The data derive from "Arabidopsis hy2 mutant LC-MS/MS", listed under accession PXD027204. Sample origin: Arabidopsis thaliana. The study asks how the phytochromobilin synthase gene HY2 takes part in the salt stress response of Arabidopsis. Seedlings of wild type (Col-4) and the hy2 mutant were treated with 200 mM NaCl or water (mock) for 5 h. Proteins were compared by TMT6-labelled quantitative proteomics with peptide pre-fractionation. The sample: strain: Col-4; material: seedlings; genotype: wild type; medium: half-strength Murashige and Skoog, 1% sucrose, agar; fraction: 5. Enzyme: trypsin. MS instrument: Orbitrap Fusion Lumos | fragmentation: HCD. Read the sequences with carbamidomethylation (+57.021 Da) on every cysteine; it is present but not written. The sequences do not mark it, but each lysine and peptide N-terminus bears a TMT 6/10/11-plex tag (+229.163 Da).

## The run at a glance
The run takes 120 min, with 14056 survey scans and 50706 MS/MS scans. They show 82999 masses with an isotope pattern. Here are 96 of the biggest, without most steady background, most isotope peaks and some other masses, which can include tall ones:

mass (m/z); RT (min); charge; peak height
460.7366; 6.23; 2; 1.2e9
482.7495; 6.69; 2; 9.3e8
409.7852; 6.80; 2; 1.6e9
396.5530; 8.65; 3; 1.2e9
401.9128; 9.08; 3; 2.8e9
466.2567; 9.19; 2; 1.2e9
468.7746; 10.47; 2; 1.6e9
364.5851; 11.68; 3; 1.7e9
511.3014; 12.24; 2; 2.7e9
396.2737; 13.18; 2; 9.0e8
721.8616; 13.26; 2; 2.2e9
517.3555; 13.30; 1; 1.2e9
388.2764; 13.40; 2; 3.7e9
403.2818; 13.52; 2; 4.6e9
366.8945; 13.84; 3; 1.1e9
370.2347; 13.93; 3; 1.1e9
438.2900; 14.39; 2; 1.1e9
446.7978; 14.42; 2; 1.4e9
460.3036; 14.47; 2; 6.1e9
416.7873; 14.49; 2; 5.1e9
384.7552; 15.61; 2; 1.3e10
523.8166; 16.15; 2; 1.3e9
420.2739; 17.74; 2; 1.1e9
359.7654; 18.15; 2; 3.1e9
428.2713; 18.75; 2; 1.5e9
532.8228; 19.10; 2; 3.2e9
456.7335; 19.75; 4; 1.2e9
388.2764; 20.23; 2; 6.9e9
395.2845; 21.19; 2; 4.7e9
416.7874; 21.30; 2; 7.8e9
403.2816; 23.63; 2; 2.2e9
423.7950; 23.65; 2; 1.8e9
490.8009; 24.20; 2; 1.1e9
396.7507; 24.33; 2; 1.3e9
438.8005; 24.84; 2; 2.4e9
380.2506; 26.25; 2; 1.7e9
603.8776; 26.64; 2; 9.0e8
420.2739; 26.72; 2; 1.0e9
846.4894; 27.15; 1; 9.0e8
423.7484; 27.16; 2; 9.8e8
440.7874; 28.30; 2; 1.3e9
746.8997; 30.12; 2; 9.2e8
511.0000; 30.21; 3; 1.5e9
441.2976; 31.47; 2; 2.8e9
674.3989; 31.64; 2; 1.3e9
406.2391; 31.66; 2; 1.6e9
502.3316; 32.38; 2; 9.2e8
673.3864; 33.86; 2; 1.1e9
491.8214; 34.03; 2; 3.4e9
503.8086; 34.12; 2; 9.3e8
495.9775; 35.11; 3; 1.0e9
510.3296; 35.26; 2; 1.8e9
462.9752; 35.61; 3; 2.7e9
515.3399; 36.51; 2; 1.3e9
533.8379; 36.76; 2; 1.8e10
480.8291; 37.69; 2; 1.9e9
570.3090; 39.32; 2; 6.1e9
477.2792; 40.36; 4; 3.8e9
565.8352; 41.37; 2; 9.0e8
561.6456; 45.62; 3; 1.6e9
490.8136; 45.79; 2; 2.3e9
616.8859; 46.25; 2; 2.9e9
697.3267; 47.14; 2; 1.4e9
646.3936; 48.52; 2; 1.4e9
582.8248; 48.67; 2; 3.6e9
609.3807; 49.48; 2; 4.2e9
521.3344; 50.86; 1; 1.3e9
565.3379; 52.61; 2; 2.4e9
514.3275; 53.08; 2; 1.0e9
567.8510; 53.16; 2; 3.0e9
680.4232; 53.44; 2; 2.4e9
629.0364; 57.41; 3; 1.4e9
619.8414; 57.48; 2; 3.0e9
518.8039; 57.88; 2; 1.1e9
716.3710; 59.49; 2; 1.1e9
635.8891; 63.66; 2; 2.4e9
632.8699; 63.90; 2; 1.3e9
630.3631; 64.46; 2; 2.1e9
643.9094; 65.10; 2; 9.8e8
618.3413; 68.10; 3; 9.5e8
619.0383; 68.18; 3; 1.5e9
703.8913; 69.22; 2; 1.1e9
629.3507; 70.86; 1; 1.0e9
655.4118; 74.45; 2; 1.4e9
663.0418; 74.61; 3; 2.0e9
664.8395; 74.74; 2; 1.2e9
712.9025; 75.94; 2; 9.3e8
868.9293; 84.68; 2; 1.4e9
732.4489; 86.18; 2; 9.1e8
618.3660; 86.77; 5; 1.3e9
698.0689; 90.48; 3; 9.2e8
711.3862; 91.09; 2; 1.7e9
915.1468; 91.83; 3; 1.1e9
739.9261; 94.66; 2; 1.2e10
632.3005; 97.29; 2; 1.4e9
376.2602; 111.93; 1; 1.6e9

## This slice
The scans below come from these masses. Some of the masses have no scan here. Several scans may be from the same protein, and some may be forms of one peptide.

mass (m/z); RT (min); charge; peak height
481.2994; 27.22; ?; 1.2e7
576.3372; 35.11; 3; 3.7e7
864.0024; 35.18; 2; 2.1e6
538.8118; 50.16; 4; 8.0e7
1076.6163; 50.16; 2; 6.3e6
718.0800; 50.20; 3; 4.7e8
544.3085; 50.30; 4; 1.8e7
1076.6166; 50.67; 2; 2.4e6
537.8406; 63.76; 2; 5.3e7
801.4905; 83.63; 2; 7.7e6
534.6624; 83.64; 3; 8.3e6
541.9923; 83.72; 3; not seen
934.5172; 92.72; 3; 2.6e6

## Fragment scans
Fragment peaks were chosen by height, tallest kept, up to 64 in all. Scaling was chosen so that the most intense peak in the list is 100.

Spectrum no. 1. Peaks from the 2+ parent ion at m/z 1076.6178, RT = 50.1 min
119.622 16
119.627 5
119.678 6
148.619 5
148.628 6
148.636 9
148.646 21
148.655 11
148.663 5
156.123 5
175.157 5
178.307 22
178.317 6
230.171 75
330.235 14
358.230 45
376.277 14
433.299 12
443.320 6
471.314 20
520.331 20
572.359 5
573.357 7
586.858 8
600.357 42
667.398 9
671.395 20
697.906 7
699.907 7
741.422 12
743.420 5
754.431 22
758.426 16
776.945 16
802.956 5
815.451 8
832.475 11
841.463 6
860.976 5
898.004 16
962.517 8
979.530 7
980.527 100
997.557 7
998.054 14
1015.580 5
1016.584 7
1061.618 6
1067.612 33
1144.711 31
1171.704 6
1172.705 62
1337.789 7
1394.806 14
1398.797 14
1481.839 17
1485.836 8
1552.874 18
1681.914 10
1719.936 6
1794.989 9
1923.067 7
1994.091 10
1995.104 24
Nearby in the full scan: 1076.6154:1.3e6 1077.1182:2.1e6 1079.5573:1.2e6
Peptide: QLEASGKPESFSGK (99%)
Protein: Oxygen-evolving enhancer protein 1-2, chloroplastic (PSBO2, Q9S841)
Matched peaks:
376.277,y1 +K
433.299,y2 +G
520.331,y3 +S
667.398,y4 +F
754.431,y5 +S
980.527,y7 +PE
1337.789,y8 +K
1394.806,y9 +G
697.906,y9^2+
1481.839,y10 +S
741.422,y10^2+
1552.874,y11 +A
776.945,y11^2+
1681.914,y12 +E
841.463,y12^2+
1794.989,y13 +L
898.004,y13^2+
358.230,b1 +Q
471.314,b2 +L
600.357,b3 +E
671.395,b4 +A
758.426,b5 +S
815.451,b6 +G
1172.705,b7 +K
586.858,b7^2+
1398.797,b9 +PE
699.907,b9^2+
1485.836,b10 +S
743.420,b10^2+
1719.936,b12 +FS
962.517,y7-H2O
330.235,a1
443.320,a2
572.359,a3
1144.711,a7
1067.612,prec-H2O^2+
573.357,int(ASGK)
230.171,intact tag

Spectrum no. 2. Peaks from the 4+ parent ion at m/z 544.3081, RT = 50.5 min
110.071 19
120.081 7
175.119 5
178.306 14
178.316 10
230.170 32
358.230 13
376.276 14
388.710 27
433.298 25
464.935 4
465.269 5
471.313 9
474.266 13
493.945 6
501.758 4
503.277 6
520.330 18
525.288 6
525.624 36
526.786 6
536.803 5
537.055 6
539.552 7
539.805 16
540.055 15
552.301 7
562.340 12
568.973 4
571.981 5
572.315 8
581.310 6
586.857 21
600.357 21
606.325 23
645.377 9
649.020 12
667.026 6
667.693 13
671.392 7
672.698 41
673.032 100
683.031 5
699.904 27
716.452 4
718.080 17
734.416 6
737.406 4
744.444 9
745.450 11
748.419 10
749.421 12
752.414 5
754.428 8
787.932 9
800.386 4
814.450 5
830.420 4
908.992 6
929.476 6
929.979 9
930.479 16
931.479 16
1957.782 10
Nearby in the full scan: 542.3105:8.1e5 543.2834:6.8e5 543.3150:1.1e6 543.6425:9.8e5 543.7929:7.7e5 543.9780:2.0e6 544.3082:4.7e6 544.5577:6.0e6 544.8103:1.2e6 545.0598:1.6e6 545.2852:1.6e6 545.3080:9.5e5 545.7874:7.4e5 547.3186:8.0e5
Compared with scan 1, the neutral mass is about 21.98 Da heavier. Shared peaks include that scan's b2, b3, b4, b7^2+, y1, y2, y3 and y5. Moved by the same mass, divided by the ion's charge: that scan's y10^2+ to 752.414, y11^2+ to 787.932, y13^2+ to 908.992.
Peptide: QLEASGKPESFSGK plus a sodium ion in place of a proton (+21.982 Da), site not determined (90%)
Protein: Oxygen-evolving enhancer protein 1-2, chloroplastic (PSBO2, Q9S841)
Matched peaks:
376.276,y1 +K
433.298,y2 +G
520.330,y3 +S
754.428,y5 +SF
501.758,y7^2+ +PE[Cation:Na]
752.414,y10^2+ +SGK
787.932,y11^2+ +A
525.624,y11^3+
908.992,y13^2+ +LE
358.230,b1 +Q
471.313,b2 +L
600.357,b3 +E
671.392,b4 +A
586.857,b7^2+ +SGK
737.406,y5-NH3
539.805,prec-H2O^4+
540.055,prec-NH3^4+
120.081,immonium F
230.170,intact tag

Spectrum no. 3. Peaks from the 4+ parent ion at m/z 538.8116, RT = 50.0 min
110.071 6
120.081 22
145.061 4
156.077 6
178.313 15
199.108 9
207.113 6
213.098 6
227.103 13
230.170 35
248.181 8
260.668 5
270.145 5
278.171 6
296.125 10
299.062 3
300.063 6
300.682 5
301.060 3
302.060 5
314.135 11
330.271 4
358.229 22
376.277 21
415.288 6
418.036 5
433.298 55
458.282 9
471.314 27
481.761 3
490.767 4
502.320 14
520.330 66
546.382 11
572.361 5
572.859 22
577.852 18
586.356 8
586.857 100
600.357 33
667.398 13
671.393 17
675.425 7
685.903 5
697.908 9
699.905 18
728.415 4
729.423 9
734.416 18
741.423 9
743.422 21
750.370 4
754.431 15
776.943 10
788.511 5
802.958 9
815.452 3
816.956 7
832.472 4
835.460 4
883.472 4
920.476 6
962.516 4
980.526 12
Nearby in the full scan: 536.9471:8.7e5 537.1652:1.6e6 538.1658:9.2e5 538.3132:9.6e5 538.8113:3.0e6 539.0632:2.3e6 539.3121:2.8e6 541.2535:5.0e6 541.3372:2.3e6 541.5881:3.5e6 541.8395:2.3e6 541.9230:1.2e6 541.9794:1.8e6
Same neutral mass as scan 1, in a different charge state and at about the same time. The peaks in common include that scan's y2, y3, y4, y5, y7, y9^2+, y10^2+ and y11^2+.
Peptide: QLEASGKPESFSGK (99%)
Protein: Oxygen-evolving enhancer protein 1-2, chloroplastic (PSBO2, Q9S841)
Matched peaks:
376.277,y1 +K
433.298,y2 +G
520.330,y3 +S
260.668,y3^2+
667.398,y4 +F
754.431,y5 +S
883.472,y6 +E
980.526,y7 +P
490.767,y7^2+
697.908,y9^2+ +GK
741.423,y10^2+ +S
776.943,y11^2+ +A
358.229,b1 +Q
471.314,b2 +L
600.357,b3 +E
671.393,b4 +A
815.452,b6 +SG
586.857,b7^2+ +K
699.905,b9^2+ +PE
743.422,b10^2+ +S
816.956,b11^2+ +F
415.288,y2-H2O
502.320,y3-H2O
962.516,y7-H2O
481.761,y7-H2O^2+
577.852,b7-H2O^2+
734.416,b10-H2O^2+
572.361,a3
145.061,int(SG)
199.108,int(PE-CO)
227.103,int(PE)
296.125,int(PES-H2O)
314.135,int(PES)
120.081,immonium F
230.170,intact tag

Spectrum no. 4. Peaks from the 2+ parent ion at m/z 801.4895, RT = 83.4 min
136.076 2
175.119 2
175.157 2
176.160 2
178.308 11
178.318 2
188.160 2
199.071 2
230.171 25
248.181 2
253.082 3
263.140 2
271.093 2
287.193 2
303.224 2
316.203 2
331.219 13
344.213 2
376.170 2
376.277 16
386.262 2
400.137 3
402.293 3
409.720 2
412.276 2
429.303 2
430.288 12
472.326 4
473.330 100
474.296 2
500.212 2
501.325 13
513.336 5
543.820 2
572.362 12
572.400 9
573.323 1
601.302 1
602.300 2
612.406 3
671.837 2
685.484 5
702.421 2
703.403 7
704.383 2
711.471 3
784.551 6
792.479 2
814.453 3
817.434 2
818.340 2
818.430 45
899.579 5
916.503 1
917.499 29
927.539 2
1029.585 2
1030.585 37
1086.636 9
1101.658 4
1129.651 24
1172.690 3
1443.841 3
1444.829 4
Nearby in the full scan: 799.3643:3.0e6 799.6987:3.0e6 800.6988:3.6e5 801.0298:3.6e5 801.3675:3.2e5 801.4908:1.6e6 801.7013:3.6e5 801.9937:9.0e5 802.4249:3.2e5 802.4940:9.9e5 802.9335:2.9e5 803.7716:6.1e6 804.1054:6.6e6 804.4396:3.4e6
Peptide: TVAAMDVLVPK (99%)
Protein: Asparagine--tRNA ligase, cytoplasmic 1 (SYNC1, Q9SW96) (or a close relative)
Matched peaks:
376.277,y1 +K
473.330,y2 +P
572.400,y3 +V
685.484,y4 +L
784.551,y5 +V
899.579,y6 +D
1101.658,y8 +AM
1172.690,y9 +A
331.219,b1 +T
430.288,b2 +V
501.325,b3 +A
572.362,b4 +A
703.403,b5 +M
818.430,b6 +D
917.499,b7 +V
1030.585,b8 +L
1129.651,b9 +V
412.276,b2-H2O
303.224,a1
402.293,a2
792.479,prec-H2O^2+
230.171,intact tag

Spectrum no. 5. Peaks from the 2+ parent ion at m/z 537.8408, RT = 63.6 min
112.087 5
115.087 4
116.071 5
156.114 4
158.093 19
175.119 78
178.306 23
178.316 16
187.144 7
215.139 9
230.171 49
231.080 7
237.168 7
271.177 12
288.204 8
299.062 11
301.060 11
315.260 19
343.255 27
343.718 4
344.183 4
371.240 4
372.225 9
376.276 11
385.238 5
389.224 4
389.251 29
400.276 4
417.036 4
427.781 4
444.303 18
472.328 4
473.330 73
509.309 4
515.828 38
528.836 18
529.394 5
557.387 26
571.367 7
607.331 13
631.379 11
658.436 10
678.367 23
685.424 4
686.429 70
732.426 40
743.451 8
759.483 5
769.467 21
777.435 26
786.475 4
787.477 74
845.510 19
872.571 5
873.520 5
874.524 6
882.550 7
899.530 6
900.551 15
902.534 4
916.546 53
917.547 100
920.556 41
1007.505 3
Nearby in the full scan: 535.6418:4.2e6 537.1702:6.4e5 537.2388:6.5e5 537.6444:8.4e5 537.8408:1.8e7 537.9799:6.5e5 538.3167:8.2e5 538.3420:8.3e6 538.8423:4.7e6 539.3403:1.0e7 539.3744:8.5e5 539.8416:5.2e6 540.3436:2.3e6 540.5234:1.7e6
Peptide: LTLETLR (99%)
Protein: Asparagine--tRNA ligase, cytoplasmic 1 (SYNC1, Q9SW96)
Matched peaks:
175.119,y1 +R
288.204,y2 +L
389.251,y3 +T
631.379,y5 +LE
732.426,y6 +T
343.255,b1 +L
444.303,b2 +T
557.387,b3 +L
686.429,b4 +E
787.477,b5 +T
158.093,y1-NH3
271.177,y2-NH3
371.240,y3-H2O
372.225,y3-NH3
769.467,b5-H2O
882.550,b6-H2O
315.260,a1
529.394,a3
658.436,a4
759.483,a5
528.836,prec-H2O^2+
187.144,int(TL-CO)
215.139,int(TL)
344.183,int(TLE)
112.087,immonium R-NH3
230.171,intact tag

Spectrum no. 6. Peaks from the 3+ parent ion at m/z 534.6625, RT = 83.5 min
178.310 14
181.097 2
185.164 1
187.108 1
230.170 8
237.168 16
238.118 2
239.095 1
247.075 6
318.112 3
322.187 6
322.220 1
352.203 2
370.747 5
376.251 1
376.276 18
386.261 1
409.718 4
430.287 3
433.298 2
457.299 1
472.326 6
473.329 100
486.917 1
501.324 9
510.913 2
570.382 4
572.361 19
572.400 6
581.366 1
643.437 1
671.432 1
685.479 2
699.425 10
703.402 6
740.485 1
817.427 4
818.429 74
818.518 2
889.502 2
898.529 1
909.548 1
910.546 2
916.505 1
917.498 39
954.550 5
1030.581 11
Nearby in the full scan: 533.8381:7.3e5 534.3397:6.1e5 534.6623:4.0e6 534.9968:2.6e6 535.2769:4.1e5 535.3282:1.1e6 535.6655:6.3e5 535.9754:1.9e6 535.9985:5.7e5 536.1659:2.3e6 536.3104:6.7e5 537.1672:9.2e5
The same neutral mass as scan 4, in a different charge state and at about the same time. Shared peaks include that scan's b5, b6, b7, b8, y1, y2, y3 and y4.
Peptide: TVAAMDVLVPK (99%)
Protein: Asparagine--tRNA ligase, cytoplasmic 1 (SYNC1, Q9SW96) (or a close relative)
Matched peaks:
376.276,y1 +K
473.329,y2 +P
237.168,y2^2+
572.400,y3 +V
685.479,y4 +L
430.287,b2 +TV
501.324,b3 +A
572.361,b4 +A
703.402,b5 +M
818.429,b6 +D
917.498,b7 +V
1030.581,b8 +L
889.502,a7
247.075,int(MD)
318.112,int(AMD)
230.170,intact tag

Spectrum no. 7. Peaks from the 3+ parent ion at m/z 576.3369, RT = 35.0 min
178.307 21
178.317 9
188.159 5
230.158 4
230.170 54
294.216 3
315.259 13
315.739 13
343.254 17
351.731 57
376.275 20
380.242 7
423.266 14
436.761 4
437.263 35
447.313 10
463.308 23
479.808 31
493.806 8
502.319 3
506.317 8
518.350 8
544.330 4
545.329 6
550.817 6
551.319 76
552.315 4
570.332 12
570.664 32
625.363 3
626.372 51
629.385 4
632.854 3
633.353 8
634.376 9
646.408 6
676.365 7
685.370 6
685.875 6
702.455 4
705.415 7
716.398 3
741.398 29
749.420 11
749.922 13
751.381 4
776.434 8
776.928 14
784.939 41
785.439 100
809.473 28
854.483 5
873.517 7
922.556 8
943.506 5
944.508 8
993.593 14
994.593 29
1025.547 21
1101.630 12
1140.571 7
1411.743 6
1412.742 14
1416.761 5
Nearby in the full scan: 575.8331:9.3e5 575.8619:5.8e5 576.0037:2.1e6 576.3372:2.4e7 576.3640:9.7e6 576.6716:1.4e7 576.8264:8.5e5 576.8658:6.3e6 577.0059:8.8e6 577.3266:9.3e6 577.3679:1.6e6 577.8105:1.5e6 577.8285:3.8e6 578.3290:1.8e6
Peptide: KDGNIDYSK (99%)
Protein: Asparagine--tRNA ligase, cytoplasmic 1 (SYNC1, Q9SW96)
Matched peaks:
376.275,y1 +K
463.308,y2 +S
626.372,y3 +Y
741.398,y4 +D
854.483,y5 +I
1025.547,y7 +GN
1140.571,y8 +D
294.216,b1^2+ +K
702.455,b2 +D
351.731,b2^2+
380.242,b3^2+ +G
873.517,b4 +N
437.263,b4^2+
493.806,b5^2+ +I
1101.630,b6 +D
551.319,b6^2+
632.854,b7^2+ +Y
676.365,b8^2+ +S
570.332,prec-H2O^3+
570.664,prec-NH3^3+
230.170,intact tag

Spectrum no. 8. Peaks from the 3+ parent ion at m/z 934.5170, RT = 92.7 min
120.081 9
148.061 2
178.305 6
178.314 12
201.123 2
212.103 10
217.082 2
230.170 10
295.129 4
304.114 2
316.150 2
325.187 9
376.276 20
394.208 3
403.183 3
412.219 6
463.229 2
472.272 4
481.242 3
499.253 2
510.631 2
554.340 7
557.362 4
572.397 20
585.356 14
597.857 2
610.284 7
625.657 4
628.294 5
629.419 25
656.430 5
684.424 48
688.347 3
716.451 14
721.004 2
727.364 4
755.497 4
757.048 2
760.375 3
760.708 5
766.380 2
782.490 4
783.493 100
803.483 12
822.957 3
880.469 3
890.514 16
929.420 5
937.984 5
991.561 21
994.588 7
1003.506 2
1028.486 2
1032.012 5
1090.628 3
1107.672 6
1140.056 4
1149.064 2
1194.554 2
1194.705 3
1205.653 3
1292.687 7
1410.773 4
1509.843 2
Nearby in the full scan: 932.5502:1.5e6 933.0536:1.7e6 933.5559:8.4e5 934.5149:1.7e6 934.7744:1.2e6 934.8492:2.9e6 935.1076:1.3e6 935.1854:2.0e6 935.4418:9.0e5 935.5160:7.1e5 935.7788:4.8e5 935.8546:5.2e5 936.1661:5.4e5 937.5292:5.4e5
Peptide: AGNLVVPNLSSEVSDVTSSSGPVK (99%)
Protein: 26S proteasome regulatory subunit RPN13 (RPN13, O48726)
Matched peaks:
376.276,y1 +K
572.397,y3 +PV
629.419,y4 +G
716.451,y5 +S
803.483,y6 +S
890.514,y7 +S
991.561,y8 +T
1090.628,y9 +V
1205.653,y10 +D
1292.687,y11 +S
472.272,b3 +AGN
585.356,b4 +L
684.424,b5 +V
783.493,b6 +V
994.588,b8 +PN
1107.672,b9 +L
1194.705,b10 +S
1410.773,b12 +SE
1509.843,b13 +V
557.362,a4
656.430,a5
755.497,a6
201.123,int(LS)
212.103,int(PN)
217.082,int(SE)
304.114,int(SSE)
316.150,int(SEV)
325.187,int(PNL)
403.183,int(SSEV)
412.219,int(PNLS)
499.253,int(PNLSS)
628.294,int(PNLSSE)
230.170,intact tag

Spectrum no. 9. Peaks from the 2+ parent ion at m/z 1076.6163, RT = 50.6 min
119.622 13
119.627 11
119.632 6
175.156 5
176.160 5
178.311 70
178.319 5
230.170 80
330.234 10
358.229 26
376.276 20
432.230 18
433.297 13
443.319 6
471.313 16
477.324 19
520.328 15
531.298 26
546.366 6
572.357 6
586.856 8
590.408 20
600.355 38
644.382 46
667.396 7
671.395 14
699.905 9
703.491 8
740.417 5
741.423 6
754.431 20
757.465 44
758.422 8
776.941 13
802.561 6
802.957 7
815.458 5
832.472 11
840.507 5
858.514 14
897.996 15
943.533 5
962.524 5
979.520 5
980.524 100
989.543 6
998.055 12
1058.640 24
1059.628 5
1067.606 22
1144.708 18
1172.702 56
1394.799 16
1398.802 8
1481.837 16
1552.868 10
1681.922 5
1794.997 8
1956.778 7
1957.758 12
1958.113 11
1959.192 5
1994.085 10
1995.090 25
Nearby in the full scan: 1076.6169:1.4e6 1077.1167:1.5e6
The same neutral mass as scan 3, in a different charge state. The peaks in common include that scan's y1, y2, y3, y4, y5, y7, y10^2+ and y11^2+.
Peptide: QLEASGKPESFSGK (99%)
Protein: Oxygen-evolving enhancer protein 1-2, chloroplastic (PSBO2, Q9S841)
Matched peaks:
376.276,y1 +K
433.297,y2 +G
520.328,y3 +S
667.396,y4 +F
754.431,y5 +S
980.524,y7 +PE
1394.799,y9 +GK
1481.837,y10 +S
741.423,y10^2+
1552.868,y11 +A
776.941,y11^2+
1681.922,y12 +E
1794.997,y13 +L
897.996,y13^2+
358.229,b1 +Q
471.313,b2 +L
600.355,b3 +E
671.395,b4 +A
758.422,b5 +S
1172.702,b7 +GK
586.856,b7^2+
1398.802,b9 +PE
699.905,b9^2+
962.524,y7-H2O
740.417,b5-H2O
330.234,a1
443.319,a2
572.357,a3
1144.708,a7
1067.606,prec-H2O^2+
230.170,intact tag

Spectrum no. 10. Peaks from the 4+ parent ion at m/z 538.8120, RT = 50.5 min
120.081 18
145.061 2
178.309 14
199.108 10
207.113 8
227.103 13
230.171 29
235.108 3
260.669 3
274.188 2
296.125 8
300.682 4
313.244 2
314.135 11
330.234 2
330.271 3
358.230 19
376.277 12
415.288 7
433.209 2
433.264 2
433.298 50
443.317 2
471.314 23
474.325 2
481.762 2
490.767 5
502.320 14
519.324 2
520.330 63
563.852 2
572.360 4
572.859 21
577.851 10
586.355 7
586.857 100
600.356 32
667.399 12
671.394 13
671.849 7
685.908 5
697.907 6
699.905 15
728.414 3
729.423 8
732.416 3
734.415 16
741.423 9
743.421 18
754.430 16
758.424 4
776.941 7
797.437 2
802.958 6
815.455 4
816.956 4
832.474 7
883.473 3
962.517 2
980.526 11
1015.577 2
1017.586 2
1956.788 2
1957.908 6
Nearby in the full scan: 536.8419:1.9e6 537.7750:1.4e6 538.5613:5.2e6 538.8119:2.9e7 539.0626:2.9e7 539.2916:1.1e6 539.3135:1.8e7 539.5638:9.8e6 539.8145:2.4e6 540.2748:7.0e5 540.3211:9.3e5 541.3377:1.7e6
The same neutral mass as scan 9, in a different charge state and at about the same time. Recurring here: that scan's y1, y2, y3, y4, y5, y7, y10^2+ and y11^2+.
Peptide: QLEASGKPESFSGK (99%)
Protein: Oxygen-evolving enhancer protein 1-2, chloroplastic (PSBO2, Q9S841)
Matched peaks:
376.277,y1 +K
433.298,y2 +G
520.330,y3 +S
260.669,y3^2+
667.399,y4 +F
754.430,y5 +S
883.473,y6 +E
980.526,y7 +P
490.767,y7^2+
697.907,y9^2+ +GK
741.423,y10^2+ +S
776.941,y11^2+ +A
358.230,b1 +Q
471.314,b2 +L
600.356,b3 +E
671.394,b4 +A
758.424,b5 +S
815.455,b6 +G
586.857,b7^2+ +K
699.905,b9^2+ +PE
743.421,b10^2+ +S
816.956,b11^2+ +F
415.288,y2-H2O
502.320,y3-H2O
962.517,y7-H2O
481.762,y7-H2O^2+
732.416,y10-H2O^2+
797.437,b6-H2O
577.851,b7-H2O^2+
734.415,b10-H2O^2+
330.234,a1
443.317,a2
572.360,a3
145.061,int(SG)
199.108,int(PE-CO)
207.113,int(SF-CO)
227.103,int(PE)
235.108,int(SF)
296.125,int(PES-H2O)
314.135,int(PES)
120.081,immonium F
230.171,intact tag

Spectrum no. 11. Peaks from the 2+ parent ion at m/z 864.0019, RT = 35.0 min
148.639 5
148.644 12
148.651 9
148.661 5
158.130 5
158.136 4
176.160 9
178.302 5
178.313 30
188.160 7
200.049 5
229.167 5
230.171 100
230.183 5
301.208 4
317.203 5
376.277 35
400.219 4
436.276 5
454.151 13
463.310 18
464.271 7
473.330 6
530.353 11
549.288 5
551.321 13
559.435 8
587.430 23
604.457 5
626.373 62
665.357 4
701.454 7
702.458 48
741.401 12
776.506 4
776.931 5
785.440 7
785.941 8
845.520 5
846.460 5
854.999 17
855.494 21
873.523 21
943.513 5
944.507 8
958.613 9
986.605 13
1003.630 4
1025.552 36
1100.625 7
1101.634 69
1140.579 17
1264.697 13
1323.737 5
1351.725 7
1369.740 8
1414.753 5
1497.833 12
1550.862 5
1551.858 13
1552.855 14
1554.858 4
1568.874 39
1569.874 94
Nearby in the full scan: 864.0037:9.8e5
The same neutral mass as scan 7, in a different charge state and at about the same time. Recurring here: scan 7's b6, b6^2+, y1, y2, y3, y4, y7 and y8.
Peptide: KDGNIDYSK (99%)
Protein: Asparagine--tRNA ligase, cytoplasmic 1 (SYNC1, Q9SW96)
Matched peaks:
376.277,y1 +K
463.310,y2 +S
626.373,y3 +Y
741.401,y4 +D
1025.552,y7 +GNI
1140.579,y8 +D
587.430,b1 +K
702.458,b2 +D
873.523,b4 +GN
986.605,b5 +I
1101.634,b6 +D
551.321,b6^2+
1264.697,b7 +Y
1351.725,b8 +S
559.435,a1
958.613,a5
1323.737,a8
854.999,prec-H2O^2+
855.494,prec-NH3^2+
230.171,intact tag

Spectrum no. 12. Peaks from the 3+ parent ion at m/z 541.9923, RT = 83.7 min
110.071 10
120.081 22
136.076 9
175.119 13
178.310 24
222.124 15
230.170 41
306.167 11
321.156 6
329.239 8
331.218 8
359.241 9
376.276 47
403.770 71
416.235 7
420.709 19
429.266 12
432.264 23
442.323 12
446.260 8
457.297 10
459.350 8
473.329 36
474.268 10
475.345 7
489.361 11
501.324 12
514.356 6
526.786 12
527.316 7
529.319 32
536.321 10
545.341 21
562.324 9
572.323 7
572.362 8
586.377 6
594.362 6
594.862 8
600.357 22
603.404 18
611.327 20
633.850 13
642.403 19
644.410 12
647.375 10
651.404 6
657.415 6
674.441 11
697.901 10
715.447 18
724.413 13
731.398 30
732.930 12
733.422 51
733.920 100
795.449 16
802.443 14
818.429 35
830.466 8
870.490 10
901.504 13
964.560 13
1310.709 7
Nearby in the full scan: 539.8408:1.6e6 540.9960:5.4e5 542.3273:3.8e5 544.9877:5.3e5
Peptide: not identified

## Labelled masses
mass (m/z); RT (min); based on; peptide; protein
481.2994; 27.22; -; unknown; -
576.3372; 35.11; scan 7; KDGNIDYSK; SYNC1
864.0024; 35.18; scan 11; KDGNIDYSK; SYNC1
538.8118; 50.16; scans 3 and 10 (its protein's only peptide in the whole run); QLEASGKPESFSGK; PSBO2 (rests on one peptide)
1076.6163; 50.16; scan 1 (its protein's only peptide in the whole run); QLEASGKPESFSGK; PSBO2 (rests on one peptide)
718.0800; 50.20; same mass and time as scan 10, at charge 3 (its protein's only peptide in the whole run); QLEASGKPESFSGK; PSBO2 (rests on one peptide)
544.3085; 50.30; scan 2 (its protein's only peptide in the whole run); QLEASGKPESFSGK, carrying a sodium ion in place of a proton (+21.982 Da) at an undetermined site; PSBO2 (rests on one peptide)
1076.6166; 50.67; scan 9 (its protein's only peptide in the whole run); QLEASGKPESFSGK; PSBO2 (rests on one peptide)
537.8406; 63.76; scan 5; LTLETLR; SYNC1
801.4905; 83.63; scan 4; TVAAMDVLVPK; SYNC1 (or a close relative)
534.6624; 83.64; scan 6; TVAAMDVLVPK; SYNC1 (or a close relative)
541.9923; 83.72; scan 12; unknown; -
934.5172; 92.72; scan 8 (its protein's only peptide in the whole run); AGNLVVPNLSSEVSDVTSSSGPVK; RPN13 (rests on one peptide)

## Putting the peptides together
- Scans 4, 5, 6, 7 and 11: 3 peptides of Asparagine--tRNA ligase, cytoplasmic 1 (SYNC1, Q9SW96). These scans cover residues 149-155, 294-302 and 482-492 of its 572 residues. 1 of the peptides could also come from a close relative.